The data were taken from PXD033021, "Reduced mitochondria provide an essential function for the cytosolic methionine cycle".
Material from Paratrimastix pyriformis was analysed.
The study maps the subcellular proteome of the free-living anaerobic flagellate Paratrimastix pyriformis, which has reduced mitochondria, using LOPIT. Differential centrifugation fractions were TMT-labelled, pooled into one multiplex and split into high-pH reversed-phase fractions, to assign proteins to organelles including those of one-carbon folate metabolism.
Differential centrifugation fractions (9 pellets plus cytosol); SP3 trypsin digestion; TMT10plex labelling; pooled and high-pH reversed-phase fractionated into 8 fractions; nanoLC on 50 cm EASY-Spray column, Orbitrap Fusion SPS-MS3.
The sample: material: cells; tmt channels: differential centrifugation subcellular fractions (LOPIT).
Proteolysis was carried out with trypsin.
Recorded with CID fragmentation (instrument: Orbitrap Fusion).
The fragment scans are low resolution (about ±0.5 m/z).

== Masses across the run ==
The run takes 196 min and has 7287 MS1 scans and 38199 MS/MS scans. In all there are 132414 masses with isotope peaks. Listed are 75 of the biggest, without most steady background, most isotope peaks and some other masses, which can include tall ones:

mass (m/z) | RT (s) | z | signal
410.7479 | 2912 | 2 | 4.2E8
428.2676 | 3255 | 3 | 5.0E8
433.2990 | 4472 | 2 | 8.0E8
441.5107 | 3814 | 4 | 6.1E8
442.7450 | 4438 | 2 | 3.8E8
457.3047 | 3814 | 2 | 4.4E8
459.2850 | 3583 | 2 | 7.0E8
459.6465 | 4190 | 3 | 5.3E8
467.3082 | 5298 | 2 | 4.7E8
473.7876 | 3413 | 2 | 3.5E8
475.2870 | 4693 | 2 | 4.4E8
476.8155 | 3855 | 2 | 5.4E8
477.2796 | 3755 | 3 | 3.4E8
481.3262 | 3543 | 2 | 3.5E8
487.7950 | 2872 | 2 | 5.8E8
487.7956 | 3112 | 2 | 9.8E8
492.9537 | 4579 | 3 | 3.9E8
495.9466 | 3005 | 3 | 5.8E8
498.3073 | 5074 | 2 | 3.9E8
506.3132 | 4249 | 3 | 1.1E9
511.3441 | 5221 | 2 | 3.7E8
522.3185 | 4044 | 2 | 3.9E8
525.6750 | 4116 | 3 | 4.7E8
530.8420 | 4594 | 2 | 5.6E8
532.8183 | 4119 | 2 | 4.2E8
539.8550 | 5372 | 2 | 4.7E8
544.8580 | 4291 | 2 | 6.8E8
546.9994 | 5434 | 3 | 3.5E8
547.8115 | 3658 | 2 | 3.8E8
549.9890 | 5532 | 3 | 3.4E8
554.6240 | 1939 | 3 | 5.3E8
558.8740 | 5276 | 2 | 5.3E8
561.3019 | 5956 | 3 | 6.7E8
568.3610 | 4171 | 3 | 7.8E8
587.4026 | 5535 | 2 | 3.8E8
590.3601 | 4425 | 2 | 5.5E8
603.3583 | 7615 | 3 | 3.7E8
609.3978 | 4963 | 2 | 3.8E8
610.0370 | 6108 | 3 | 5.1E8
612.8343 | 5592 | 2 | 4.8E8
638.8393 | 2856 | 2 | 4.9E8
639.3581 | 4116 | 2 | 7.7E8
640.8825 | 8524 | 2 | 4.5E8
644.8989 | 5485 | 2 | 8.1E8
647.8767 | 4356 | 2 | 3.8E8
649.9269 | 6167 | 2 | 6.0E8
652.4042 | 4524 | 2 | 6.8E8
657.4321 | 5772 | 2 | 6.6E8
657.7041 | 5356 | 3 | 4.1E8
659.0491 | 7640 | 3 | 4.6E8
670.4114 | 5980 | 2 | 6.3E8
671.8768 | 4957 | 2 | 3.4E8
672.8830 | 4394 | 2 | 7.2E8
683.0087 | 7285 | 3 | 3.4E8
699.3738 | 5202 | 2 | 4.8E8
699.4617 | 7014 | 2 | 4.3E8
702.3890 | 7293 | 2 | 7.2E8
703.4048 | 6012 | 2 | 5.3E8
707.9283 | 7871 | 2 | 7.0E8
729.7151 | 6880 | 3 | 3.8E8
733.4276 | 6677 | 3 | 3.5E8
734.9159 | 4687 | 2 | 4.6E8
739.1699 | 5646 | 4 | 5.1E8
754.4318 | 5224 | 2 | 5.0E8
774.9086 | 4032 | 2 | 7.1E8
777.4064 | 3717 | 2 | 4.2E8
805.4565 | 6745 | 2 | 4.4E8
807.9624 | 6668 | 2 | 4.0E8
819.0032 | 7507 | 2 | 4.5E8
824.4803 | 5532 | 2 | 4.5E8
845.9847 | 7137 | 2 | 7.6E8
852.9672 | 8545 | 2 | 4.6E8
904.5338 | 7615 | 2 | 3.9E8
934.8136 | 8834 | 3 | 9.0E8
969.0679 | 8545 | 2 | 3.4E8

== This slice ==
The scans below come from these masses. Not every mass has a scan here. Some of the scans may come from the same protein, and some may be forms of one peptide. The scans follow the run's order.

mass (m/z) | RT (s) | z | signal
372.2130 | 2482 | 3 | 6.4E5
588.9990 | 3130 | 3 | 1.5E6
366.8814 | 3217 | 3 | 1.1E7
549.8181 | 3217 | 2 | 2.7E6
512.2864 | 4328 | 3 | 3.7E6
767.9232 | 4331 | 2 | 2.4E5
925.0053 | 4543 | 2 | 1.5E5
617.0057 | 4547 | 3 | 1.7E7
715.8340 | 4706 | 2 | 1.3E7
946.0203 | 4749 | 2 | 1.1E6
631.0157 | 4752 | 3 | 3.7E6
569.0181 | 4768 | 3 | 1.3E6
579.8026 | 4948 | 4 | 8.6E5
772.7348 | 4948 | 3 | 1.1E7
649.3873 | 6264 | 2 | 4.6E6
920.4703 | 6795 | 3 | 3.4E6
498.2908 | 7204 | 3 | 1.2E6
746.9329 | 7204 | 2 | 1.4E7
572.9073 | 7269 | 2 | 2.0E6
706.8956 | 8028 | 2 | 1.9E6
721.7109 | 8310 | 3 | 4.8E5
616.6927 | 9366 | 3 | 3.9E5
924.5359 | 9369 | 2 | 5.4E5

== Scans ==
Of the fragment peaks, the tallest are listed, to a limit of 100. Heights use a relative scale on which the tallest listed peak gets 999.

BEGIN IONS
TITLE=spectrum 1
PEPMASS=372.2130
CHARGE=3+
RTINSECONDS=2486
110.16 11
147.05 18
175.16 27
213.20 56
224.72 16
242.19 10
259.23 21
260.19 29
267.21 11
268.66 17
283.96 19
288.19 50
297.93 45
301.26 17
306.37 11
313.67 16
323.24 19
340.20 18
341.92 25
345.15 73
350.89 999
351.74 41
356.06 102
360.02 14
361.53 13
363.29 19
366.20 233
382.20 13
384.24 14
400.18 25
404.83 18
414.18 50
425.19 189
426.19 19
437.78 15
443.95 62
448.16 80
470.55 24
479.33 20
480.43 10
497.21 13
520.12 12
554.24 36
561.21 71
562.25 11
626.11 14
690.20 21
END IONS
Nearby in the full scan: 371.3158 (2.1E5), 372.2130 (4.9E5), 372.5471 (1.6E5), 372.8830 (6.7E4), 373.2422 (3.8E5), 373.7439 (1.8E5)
Sequence: (+229.16)-AM(+15.99)LEHIR (99%)
Peak annotations:
175.16,y1
288.19,y2
425.19,y3
213.20,y3++
554.24,y4
448.16,b2
561.21,b3
690.20,b4
414.18,b5++
366.20,precursor-H2O+++
426.19,y3 13C
562.25,b3 13C

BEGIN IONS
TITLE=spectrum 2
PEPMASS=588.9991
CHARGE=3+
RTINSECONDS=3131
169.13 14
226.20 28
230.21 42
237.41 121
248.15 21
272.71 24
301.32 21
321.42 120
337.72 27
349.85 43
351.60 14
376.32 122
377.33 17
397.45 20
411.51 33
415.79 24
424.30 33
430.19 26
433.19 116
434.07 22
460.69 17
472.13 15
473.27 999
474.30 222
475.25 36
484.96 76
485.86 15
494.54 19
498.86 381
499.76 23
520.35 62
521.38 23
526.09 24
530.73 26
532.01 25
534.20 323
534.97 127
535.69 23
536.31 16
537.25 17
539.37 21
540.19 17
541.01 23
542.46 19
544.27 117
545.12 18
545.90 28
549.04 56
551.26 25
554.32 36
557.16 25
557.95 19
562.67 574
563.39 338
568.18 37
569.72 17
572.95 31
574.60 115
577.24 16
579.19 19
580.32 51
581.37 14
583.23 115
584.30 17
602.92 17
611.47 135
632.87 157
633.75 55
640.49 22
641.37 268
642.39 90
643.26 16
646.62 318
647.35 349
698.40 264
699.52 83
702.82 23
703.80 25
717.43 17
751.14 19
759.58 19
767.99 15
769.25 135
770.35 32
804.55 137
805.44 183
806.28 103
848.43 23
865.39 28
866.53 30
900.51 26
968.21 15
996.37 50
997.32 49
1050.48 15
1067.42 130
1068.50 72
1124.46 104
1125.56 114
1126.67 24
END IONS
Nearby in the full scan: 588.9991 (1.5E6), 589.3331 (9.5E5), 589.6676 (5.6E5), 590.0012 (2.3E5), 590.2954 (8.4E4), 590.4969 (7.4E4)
Sequence: (+229.16)-RTNTYMAGPAPK(+229.16) (99%)
Peak annotations:
376.32,y1
473.27,y2
237.41,y2++
544.27,y3
272.71,y3++
641.37,y4
321.42,y4++
698.40,y5
900.51,y7
865.39,b5
433.19,b5++
996.37,b6
498.86,b6++
1067.42,b7
534.20,b7++
1124.46,b8
562.67,b8++
611.47,b9++
646.62,b10++
848.43,b5-NH3
377.33,y1 13C
474.30,y2 13C
545.12,y3 13C
642.39,y4 13C
699.52,y5 13C
1068.50,b7 13C

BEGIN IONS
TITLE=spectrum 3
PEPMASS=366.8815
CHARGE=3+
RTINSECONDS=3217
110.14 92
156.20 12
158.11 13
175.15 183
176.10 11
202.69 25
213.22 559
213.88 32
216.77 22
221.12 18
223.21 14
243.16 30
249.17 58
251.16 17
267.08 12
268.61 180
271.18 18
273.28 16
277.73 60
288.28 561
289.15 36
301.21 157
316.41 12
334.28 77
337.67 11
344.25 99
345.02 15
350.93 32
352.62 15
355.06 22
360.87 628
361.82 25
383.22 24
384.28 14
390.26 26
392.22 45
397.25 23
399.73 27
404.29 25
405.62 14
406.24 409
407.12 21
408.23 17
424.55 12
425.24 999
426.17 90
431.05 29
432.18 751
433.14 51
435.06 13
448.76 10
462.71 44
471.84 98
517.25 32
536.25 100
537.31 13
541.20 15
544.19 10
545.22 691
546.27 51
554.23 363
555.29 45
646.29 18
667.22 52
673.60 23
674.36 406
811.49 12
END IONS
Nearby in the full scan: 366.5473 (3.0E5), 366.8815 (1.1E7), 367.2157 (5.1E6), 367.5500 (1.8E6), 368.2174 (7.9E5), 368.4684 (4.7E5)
Compared with scan 1, the neutral mass is about 15.99 Da lighter. Shared peaks include scan 1's y1, y2, y3, y3++ and y4. Shifted by that mass, divided by the ion's charge: that scan's b2 to 432.18, b3 to 545.22, b4 to 674.36, b5++ to 406.24.
Sequence: (+229.16)-AMLEHIR (99%)
Peak annotations:
175.15,y1
288.28,y2
425.24,y3
213.22,y3++
554.23,y4
277.73,y4++
667.22,y5
334.28,y5++
399.73,y6++
301.21,b1
432.18,b2
545.22,b3
674.36,b4
406.24,b5++
462.71,b6++
536.25,y4-H2O
268.61,y4-H2O++
404.29,a2
517.25,a3
360.87,precursor-H2O+++
110.14,imm. H
426.17,y3 13C
433.14,b2 13C
537.31,y4-H2O 13C
546.27,b3 13C
555.29,y4 13C

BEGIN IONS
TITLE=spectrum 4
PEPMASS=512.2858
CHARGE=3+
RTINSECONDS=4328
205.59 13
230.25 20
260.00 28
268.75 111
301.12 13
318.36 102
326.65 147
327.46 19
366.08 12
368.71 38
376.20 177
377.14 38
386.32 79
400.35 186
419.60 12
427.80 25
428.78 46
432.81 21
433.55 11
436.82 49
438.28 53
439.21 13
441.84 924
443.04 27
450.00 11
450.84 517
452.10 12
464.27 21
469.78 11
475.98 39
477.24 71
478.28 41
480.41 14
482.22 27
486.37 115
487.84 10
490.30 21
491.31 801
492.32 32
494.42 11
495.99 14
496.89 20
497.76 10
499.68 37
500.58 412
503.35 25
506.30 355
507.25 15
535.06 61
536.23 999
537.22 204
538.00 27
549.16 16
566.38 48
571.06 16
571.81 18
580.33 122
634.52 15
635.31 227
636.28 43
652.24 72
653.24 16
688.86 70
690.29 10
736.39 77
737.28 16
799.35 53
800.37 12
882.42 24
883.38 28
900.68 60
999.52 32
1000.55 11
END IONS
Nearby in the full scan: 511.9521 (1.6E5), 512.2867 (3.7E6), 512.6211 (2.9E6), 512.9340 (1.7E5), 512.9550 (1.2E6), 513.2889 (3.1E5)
Sequence: (+229.16)-AHVDFTVC(+57.02)K(+229.16) (99%)
Peak annotations:
376.20,y1
536.23,y2
268.75,y2++
635.31,y3
318.36,y3++
736.39,y4
368.71,y4++
883.38,y5
499.68,y6++
438.28,b2
652.24,b4
326.65,b4++
799.35,b5
400.35,b5++
450.84,b6++
999.52,b7
500.58,b7++
580.33,b8++
882.42,b6-H2O
441.84,b6-H2O++ or y5++
506.30,precursor-H2O+++
377.14,y1 13C
439.21,b2 13C
636.28,y3 13C
653.24,b4 13C
737.28,y4 13C
800.37,b5 13C
1000.55,b7 13C

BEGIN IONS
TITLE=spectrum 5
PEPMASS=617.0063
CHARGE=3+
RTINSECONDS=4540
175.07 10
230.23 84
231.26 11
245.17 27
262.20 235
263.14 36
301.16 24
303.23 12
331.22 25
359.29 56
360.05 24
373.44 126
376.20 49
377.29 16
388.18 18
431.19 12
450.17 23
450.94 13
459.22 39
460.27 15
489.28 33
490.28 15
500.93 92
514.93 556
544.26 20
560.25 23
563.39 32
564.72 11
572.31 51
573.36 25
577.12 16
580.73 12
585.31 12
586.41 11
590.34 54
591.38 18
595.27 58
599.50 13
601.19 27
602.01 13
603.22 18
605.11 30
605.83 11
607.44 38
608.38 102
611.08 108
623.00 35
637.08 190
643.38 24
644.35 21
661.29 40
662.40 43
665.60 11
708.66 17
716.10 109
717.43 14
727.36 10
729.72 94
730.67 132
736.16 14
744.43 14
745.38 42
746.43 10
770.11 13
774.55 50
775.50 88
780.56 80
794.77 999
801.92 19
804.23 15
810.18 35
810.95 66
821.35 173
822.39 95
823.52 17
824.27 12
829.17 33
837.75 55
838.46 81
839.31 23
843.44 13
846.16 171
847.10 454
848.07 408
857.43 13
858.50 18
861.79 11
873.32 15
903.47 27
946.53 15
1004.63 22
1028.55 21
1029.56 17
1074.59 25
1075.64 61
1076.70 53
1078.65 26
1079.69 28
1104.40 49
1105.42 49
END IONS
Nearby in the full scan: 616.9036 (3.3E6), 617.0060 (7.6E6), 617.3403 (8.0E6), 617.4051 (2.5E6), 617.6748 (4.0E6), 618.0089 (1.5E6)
Sequence: (+229.16)-ASK(+229.16)PGEPFWESR (99%)
Peak annotations:
262.20,y2
821.35,y6
1104.40,y9
301.16,b1
745.38,b3
373.44,b3++
1028.55,b6
514.93,b6++
563.39,b7++
637.08,b8++
729.72,b9++
794.77,b10++
245.17,y2-NH3
560.25,y4-NH3
611.08,precursor-H2O+++
746.43,b3 13C
822.39,y6 13C
1029.56,b6 13C

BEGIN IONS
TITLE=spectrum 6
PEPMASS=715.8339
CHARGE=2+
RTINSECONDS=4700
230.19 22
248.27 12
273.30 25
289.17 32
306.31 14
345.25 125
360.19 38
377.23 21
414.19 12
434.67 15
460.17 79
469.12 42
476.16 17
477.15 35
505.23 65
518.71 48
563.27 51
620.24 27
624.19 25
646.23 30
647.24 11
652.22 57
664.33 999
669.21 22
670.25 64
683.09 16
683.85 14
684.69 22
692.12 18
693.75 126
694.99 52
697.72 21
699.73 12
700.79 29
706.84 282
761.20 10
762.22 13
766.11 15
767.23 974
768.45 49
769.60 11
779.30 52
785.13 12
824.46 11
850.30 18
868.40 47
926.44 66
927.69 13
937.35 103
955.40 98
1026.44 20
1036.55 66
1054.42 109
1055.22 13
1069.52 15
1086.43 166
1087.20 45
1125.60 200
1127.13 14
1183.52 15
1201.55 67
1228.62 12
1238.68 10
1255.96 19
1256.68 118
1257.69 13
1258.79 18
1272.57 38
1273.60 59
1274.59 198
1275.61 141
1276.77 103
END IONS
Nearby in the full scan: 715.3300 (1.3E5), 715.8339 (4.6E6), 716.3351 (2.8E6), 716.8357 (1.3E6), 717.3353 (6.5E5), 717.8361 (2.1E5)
Sequence: (+229.16)-DC(+57.02)FDTSVAMR (99%)
Peak annotations:
377.23,y3
563.27,y5
664.33,y6
779.30,y7
926.44,y8
1086.43,y9
345.25,b1
505.23,b2
652.22,b3
767.23,b4
868.40,b5
955.40,b6
1054.42,b7
1125.60,b8
1256.68,b9
289.17,y2-NH3
360.19,y3-NH3
646.23,y6-H2O
937.35,b6-H2O
1036.55,b7-H2O
477.15,a2
624.19,a3
706.84,precursor-H2O++
1257.69,b9 13C

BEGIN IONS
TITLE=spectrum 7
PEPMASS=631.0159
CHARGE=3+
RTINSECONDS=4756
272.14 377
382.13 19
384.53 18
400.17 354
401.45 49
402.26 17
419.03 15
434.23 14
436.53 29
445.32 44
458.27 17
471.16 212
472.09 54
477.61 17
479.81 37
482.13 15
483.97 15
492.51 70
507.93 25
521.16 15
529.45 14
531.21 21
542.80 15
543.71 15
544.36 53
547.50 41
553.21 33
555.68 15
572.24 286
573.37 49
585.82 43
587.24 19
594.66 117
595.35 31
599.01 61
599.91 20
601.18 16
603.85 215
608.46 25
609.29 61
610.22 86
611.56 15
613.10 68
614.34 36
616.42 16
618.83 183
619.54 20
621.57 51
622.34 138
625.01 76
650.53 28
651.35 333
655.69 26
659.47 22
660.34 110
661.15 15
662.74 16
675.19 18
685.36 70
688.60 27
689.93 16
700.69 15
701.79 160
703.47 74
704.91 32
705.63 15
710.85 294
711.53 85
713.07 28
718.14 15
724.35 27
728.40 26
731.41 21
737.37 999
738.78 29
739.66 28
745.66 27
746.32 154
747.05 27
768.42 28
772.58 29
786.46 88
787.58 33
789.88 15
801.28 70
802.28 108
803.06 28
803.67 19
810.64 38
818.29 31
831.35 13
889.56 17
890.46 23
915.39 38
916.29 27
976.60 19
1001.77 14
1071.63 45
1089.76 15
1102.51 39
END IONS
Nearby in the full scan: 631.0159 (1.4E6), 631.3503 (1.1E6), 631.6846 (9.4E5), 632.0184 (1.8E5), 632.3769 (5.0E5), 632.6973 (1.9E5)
Sequence: (+229.16)-TVTTAVSSETLTAQPR (99%)
Peak annotations:
272.14,y2
400.17,y3
471.16,y4
572.24,y5
786.46,y7
915.39,y8
731.41,y14++
531.21,b3
703.47,b5
553.21,b9++
603.85,b10++
660.34,b11++
710.85,b12++
746.32,b13++
768.42,y7-H2O
651.35,b11-H2O++
701.79,b12-H2O++
737.37,b13-H2O++
594.66,y11++ or b10-H2O++
472.09,y4 13C
573.37,y5 13C
787.58,y7 13C
916.29,y8 13C

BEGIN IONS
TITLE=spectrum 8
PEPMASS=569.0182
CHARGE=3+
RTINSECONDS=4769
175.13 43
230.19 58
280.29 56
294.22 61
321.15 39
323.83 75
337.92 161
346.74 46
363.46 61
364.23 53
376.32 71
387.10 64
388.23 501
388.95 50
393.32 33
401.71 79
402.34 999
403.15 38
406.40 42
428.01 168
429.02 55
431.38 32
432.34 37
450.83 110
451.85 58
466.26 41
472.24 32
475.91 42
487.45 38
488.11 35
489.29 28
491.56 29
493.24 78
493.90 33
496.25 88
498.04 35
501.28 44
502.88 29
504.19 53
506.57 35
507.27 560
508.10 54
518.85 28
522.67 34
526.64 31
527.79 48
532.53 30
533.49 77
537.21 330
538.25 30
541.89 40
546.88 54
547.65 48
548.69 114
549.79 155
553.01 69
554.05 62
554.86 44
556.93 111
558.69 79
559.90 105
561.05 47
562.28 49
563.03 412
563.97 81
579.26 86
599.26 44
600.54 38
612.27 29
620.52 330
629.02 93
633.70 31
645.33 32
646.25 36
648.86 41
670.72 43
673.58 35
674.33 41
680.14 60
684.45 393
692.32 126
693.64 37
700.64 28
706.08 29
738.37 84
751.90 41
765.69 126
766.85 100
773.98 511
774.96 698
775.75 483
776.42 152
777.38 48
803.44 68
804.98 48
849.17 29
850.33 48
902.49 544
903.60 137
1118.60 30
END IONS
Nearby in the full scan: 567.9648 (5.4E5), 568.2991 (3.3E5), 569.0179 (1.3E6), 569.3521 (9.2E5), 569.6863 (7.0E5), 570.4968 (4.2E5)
Sequence: (+229.16)-K(+229.16)SEPLILQYR (99%)
Peak annotations:
175.13,y1
466.26,y3
579.26,y4
692.32,y5
902.49,y7
1118.60,y9
559.90,y9++
674.33,b2
803.44,b3
402.34,b3++
450.83,b4++
507.27,b5++
620.52,b7++
684.45,b8++
765.69,b9++
337.92,b2++ or y2
563.03,precursor-H2O+++
903.60,y7 13C

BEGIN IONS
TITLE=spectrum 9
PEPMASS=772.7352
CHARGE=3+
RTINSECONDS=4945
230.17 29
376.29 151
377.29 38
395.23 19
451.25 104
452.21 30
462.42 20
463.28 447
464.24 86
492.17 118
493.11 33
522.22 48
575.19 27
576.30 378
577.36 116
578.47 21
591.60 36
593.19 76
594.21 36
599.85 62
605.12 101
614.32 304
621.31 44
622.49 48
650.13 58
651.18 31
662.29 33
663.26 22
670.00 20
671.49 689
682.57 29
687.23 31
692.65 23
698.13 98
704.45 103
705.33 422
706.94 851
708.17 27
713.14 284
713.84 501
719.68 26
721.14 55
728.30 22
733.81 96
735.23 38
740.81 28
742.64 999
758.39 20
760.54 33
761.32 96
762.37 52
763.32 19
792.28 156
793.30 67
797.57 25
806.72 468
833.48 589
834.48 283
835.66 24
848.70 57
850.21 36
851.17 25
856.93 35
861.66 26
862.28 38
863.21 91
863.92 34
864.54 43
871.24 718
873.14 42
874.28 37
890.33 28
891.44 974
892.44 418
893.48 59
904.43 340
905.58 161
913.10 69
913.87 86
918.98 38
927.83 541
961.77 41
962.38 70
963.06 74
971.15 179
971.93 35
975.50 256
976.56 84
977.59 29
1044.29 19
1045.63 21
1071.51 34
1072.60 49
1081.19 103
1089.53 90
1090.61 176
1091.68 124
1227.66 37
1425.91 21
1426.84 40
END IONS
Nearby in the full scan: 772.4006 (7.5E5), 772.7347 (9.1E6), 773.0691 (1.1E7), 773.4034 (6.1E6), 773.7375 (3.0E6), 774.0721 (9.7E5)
Sequence: (+229.16)-FDENGVPTHDAAGAELSK(+229.16) (99%)
Peak annotations:
376.29,y1
463.28,y2
576.30,y3
705.33,y4
833.48,y6
904.43,y7
975.50,y8
1090.61,y9
1227.66,y10
614.32,y10++
713.84,y12++
913.10,y16++
492.17,b2
621.31,b3
735.23,b4
792.28,b5
891.44,b6
1089.53,b8
671.49,b10++
706.94,b11++
742.64,b12++
806.72,b14++
871.24,b15++
927.83,b16++
971.15,b17++
758.39,y5-H2O
704.45,y12-H2O++
1071.51,b8-H2O
593.19,a3
733.81,b12-NH3++ or b12-H2O++
493.11,b2 13C
577.36,y3 13C
793.30,b5 13C
834.48,y6 13C
892.44,b6 13C
905.58,y7 13C
976.56,y8 13C
1091.68,y9 13C

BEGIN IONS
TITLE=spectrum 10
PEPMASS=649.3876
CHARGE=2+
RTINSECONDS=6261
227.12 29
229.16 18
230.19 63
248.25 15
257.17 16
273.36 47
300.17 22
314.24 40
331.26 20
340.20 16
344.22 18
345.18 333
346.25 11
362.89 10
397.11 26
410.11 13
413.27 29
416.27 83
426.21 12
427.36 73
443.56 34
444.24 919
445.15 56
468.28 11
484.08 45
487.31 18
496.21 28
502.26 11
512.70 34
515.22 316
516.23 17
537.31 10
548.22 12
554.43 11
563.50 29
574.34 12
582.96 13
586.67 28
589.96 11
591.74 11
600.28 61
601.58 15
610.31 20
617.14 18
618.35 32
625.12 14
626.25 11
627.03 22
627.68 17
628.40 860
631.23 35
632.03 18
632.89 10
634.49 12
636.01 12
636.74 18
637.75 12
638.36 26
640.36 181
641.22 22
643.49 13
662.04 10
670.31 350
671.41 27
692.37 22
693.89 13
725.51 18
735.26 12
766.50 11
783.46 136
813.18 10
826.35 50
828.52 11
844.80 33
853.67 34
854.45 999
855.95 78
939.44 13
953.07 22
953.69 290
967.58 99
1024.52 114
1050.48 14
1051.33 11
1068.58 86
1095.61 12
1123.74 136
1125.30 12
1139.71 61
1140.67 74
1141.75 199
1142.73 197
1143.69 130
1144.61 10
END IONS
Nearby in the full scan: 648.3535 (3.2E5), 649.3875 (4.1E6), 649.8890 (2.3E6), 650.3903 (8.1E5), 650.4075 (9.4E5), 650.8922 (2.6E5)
Sequence: (+229.16)-DVALPELGVR (99%)
Peak annotations:
670.31,y6
783.46,y7
854.45,y8
953.69,y9
345.18,b1
515.22,b3
628.40,b4
967.58,b7
1024.52,b8
1123.74,b9
314.24,y3-NH3
416.27,a2
600.28,a4
444.24,y4 or b2
640.36,precursor-H2O++
516.23,b3 13C
671.41,y6 13C

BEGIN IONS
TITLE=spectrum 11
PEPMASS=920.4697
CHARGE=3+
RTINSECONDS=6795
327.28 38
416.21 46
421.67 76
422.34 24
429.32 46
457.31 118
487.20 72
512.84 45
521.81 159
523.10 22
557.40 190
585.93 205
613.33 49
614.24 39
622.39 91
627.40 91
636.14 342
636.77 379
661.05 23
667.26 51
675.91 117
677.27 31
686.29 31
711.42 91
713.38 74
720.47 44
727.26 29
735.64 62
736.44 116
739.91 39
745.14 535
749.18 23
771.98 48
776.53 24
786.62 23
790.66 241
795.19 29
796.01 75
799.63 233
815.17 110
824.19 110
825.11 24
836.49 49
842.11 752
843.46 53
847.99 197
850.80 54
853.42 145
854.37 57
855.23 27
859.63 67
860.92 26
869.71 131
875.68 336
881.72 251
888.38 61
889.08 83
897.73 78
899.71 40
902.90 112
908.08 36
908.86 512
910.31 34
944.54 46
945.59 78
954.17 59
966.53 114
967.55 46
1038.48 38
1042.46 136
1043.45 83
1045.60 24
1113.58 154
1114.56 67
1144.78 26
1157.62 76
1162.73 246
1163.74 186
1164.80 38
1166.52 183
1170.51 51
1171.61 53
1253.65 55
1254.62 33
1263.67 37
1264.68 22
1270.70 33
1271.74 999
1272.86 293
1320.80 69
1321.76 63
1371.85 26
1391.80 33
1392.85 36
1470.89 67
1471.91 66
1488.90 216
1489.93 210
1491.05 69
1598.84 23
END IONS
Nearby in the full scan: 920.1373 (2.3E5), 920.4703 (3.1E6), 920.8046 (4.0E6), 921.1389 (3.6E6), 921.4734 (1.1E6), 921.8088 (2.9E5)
Sequence: (+229.16)-ADAPEEAEAGTPAGTPVLGEHTPITV (99%)
Peak annotations:
429.32,y4
853.42,y8
966.53,y9
1162.73,y11
1263.67,y12
1320.80,y13
661.05,y13++
1391.80,y14
1488.90,y15
745.14,y15++
824.19,y17++
859.63,y18++
416.21,b2
487.20,b3
713.38,b5
457.31,b7++
1042.46,b8
521.81,b8++
1113.58,b9
557.40,b9++
1170.51,b10
585.93,b10++
720.47,b13++
799.63,b15++
847.99,b16++
954.17,b18++
1166.52,b22++
1144.78,y11-H2O
815.17,y17-H2O++
1253.65,b11-H2O
711.42,b13-H2O++
790.66,b15-H2O++
854.37,y8 13C
967.55,y9 13C
1043.45,b8 13C
1114.56,b9 13C
1163.74,y11 13C
1254.62,b11-H2O 13C
1264.68,y12 13C
1392.85,y14 13C
1489.93,y15 13C

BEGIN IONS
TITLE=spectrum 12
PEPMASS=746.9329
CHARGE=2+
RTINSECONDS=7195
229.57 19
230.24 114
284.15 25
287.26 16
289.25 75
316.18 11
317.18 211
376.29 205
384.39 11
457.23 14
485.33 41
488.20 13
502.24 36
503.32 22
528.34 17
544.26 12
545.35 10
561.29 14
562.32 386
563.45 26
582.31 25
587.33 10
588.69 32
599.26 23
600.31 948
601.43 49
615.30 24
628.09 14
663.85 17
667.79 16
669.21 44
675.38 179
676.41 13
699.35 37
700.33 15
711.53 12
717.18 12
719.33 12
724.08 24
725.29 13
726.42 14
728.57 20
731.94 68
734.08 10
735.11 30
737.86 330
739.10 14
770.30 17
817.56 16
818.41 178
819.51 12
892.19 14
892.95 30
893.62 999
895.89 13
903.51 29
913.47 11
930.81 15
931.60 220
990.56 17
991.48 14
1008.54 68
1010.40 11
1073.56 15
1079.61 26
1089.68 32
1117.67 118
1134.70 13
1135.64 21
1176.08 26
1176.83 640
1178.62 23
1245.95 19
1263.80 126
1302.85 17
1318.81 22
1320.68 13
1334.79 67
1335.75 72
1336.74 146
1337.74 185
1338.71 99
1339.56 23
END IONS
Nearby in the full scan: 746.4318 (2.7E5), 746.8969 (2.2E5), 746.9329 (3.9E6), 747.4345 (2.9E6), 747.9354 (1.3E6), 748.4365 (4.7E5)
Sequence: (+229.16)-SPADFALWK(+229.16) (99%)
Peak annotations:
376.29,y1
562.32,y2
675.38,y3
893.62,y5
1008.54,y6
1079.61,y7
1176.83,y8
317.18,b1
485.33,b3
600.31,b4
818.41,b6
931.60,b7
1117.67,b8
582.31,b4-H2O
289.25,a1
903.51,a7
1089.68,a8
737.86,precursor-H2O++
563.45,y2 13C
601.43,b4 13C
676.41,y3 13C
819.51,b6 13C

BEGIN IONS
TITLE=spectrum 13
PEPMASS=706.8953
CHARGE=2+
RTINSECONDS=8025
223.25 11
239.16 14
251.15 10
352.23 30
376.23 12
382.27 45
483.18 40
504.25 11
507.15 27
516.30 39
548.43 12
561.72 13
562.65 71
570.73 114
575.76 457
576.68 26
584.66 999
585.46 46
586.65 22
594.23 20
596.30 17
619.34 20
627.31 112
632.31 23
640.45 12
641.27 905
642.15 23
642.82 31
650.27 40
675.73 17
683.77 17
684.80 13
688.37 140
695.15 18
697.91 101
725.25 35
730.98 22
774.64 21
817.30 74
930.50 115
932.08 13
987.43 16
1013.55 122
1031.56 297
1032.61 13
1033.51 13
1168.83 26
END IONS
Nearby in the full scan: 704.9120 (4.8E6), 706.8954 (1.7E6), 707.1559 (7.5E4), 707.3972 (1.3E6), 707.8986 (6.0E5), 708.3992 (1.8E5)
Sequence: (+229.16)-ETLDEITHIL (99%)
Peak annotations:
382.27,y3
483.18,y4
725.25,y6
688.37,b4
817.30,b5
930.50,b6
1031.56,b7
1168.83,b8
584.66,b8++
641.27,b9++
1013.55,b7-H2O
575.76,b8-H2O++
697.91,precursor-H2O++
1032.61,b7 13C

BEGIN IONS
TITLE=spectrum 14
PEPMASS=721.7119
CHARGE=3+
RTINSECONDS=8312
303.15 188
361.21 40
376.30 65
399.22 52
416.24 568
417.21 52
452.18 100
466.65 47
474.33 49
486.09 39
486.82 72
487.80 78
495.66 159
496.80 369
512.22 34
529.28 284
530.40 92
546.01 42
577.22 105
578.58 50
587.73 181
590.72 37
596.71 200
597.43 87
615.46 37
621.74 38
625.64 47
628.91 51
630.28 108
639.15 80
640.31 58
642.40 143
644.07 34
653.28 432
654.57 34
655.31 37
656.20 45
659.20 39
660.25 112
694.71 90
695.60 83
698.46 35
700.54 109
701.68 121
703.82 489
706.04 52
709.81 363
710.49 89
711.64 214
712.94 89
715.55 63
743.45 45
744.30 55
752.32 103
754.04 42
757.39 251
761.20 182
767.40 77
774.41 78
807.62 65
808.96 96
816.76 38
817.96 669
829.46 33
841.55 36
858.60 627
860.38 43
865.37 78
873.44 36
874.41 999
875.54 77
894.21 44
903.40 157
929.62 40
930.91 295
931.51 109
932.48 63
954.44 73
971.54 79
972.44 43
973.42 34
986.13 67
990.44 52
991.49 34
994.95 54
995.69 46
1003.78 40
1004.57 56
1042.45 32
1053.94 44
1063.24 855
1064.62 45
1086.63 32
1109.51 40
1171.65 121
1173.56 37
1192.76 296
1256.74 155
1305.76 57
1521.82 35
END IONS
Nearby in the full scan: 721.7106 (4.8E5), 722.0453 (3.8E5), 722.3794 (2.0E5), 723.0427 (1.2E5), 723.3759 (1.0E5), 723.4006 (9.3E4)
Sequence: (+229.16)-MLGENESSDITDLILQR (99%)
Peak annotations:
303.15,y2
416.24,y3
529.28,y4
642.40,y5
757.39,y6
858.60,y7
971.54,y8
1086.63,y9
1173.56,y10
361.21,b1
474.33,b2
660.25,b4
774.41,b5
903.40,b6
452.18,b6++
990.44,b7
495.66,b7++
596.71,b9++
653.28,b10++
703.82,b11++
761.20,b12++
817.96,b13++
874.41,b14++
930.91,b15++
994.95,b16++
399.22,y3-NH3
808.96,b13-H2O++
587.73,b9-H2O++ or y10++
752.32,y13++ or b12-H2O++
417.21,y3 13C
530.40,y4 13C
991.49,b7 13C

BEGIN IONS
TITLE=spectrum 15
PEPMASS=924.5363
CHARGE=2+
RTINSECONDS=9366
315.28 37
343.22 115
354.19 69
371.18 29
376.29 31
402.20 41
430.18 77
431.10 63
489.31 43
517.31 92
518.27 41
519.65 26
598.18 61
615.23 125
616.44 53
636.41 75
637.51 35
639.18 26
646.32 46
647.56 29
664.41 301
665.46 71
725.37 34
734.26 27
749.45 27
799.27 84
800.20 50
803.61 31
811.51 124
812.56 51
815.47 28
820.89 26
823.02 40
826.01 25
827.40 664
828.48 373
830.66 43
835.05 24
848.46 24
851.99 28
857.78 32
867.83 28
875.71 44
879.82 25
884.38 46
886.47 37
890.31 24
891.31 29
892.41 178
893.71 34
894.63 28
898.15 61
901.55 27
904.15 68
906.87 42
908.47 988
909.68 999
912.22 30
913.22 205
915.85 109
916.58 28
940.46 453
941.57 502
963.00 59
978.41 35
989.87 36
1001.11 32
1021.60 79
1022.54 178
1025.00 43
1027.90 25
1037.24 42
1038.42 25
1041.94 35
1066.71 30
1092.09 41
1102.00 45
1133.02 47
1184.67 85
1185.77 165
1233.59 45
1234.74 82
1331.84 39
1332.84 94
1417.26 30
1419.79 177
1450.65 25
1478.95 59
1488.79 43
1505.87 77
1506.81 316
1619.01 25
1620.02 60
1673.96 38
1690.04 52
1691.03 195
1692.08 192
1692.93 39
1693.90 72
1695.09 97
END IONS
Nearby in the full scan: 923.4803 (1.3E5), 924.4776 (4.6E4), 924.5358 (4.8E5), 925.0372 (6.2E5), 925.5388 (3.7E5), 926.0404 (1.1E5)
Sequence: (+229.16)-LSSFYLPPVPFPVR (99%)
Peak annotations:
371.18,y3
518.27,y4
615.23,y5
811.51,y7
908.47,y8
1021.60,y9
1184.67,y10
1331.84,y11
1505.87,y13
343.22,b1
430.18,b2
517.31,b3
664.41,b4
827.40,b5
940.46,b6
1233.59,b9
1673.96,b13
354.19,y3-NH3
1488.79,y13-NH3
646.32,b4-H2O
315.28,a1
402.20,a2
489.31,a3
636.41,a4
665.46,b4 13C
812.56,y7 13C
828.48,b5 13C

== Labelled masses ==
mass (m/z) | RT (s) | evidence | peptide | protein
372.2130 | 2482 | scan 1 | (+229.16)-AM(+15.99)LEHIR | cysteine--tRNA ligase (A0ABQ8UL42)
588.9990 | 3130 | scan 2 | (+229.16)-RTNTYMAGPAPK(+229.16) | cysteine--tRNA ligase (A0ABQ8UL42)
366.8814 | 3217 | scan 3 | (+229.16)-AMLEHIR | cysteine--tRNA ligase (A0ABQ8UL42)
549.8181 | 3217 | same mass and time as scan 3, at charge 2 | (+229.16)-AMLEHIR | cysteine--tRNA ligase (A0ABQ8UL42)
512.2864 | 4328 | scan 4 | (+229.16)-AHVDFTVC(+57.02)K(+229.16) | ALG3 protein (A0ABQ8U8D8)
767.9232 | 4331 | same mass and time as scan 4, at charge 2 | (+229.16)-AHVDFTVC(+57.02)K(+229.16) | ALG3 protein (A0ABQ8U8D8)
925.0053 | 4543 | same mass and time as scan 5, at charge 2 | (+229.16)-ASK(+229.16)PGEPFWESR | cysteine--tRNA ligase (A0ABQ8UL42)
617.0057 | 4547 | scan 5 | (+229.16)-ASK(+229.16)PGEPFWESR | cysteine--tRNA ligase (A0ABQ8UL42)
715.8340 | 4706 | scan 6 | (+229.16)-DC(+57.02)FDTSVAMR | cysteine--tRNA ligase (A0ABQ8UL42)
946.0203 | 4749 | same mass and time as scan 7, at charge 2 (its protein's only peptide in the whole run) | (+229.16)-TVTTAVSSETLTAQPR | Adaptor protein complex 4 (AP-4) (A0ABQ8UIN5) (rests on one peptide)
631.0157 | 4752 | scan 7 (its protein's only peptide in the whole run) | (+229.16)-TVTTAVSSETLTAQPR | Adaptor protein complex 4 (AP-4) (A0ABQ8UIN5) (rests on one peptide)
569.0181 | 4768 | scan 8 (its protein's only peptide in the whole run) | (+229.16)-K(+229.16)SEPLILQYR | Uncharacterized protein (A0ABQ8UTC0) (rests on one peptide)
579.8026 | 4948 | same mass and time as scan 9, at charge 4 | (+229.16)-FDENGVPTHDAAGAELSK(+229.16) | cysteine--tRNA ligase (A0ABQ8UL42)
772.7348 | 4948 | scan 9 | (+229.16)-FDENGVPTHDAAGAELSK(+229.16) | cysteine--tRNA ligase (A0ABQ8UL42)
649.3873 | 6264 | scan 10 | (+229.16)-DVALPELGVR | cysteine--tRNA ligase (A0ABQ8UL42)
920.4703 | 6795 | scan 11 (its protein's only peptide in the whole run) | (+229.16)-ADAPEEAEAGTPAGTPVLGEHTPITV | Ammonium transporter Rh type B (A0ABQ8UUN7) (rests on one peptide)
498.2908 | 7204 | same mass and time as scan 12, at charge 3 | (+229.16)-SPADFALWK(+229.16) | cysteine--tRNA ligase (A0ABQ8UL42)
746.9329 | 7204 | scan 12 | (+229.16)-SPADFALWK(+229.16) | cysteine--tRNA ligase (A0ABQ8UL42)
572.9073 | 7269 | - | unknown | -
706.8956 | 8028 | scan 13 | (+229.16)-ETLDEITHIL | cysteine--tRNA ligase (A0ABQ8UL42)
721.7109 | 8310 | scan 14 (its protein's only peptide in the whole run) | (+229.16)-MLGENESSDITDLILQR | Guanine nucleotide-binding protein subunit beta-like protein (A0ABQ8U4W1) (rests on one peptide)
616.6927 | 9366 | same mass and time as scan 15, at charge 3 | (+229.16)-LSSFYLPPVPFPVR | ALG3 protein (A0ABQ8U8D8)
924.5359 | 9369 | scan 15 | (+229.16)-LSSFYLPPVPFPVR | ALG3 protein (A0ABQ8U8D8)

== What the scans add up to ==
- Scans 1, 2, 3, 5, 6, 9, 10, 12 and 13: 8 peptides of cysteine--tRNA ligase (PAPYR_3991, A0ABQ8UL42). These scans cover residues 204-224, 438-466, 472-481, 539-548 and 617-634 of its 671 residues.
- Scans 4 and 15: 2 peptides of ALG3 protein (PAPYR_10632, A0ABQ8U8D8). These scans cover residues 522-535 and 1819-1827 of its 2056 residues.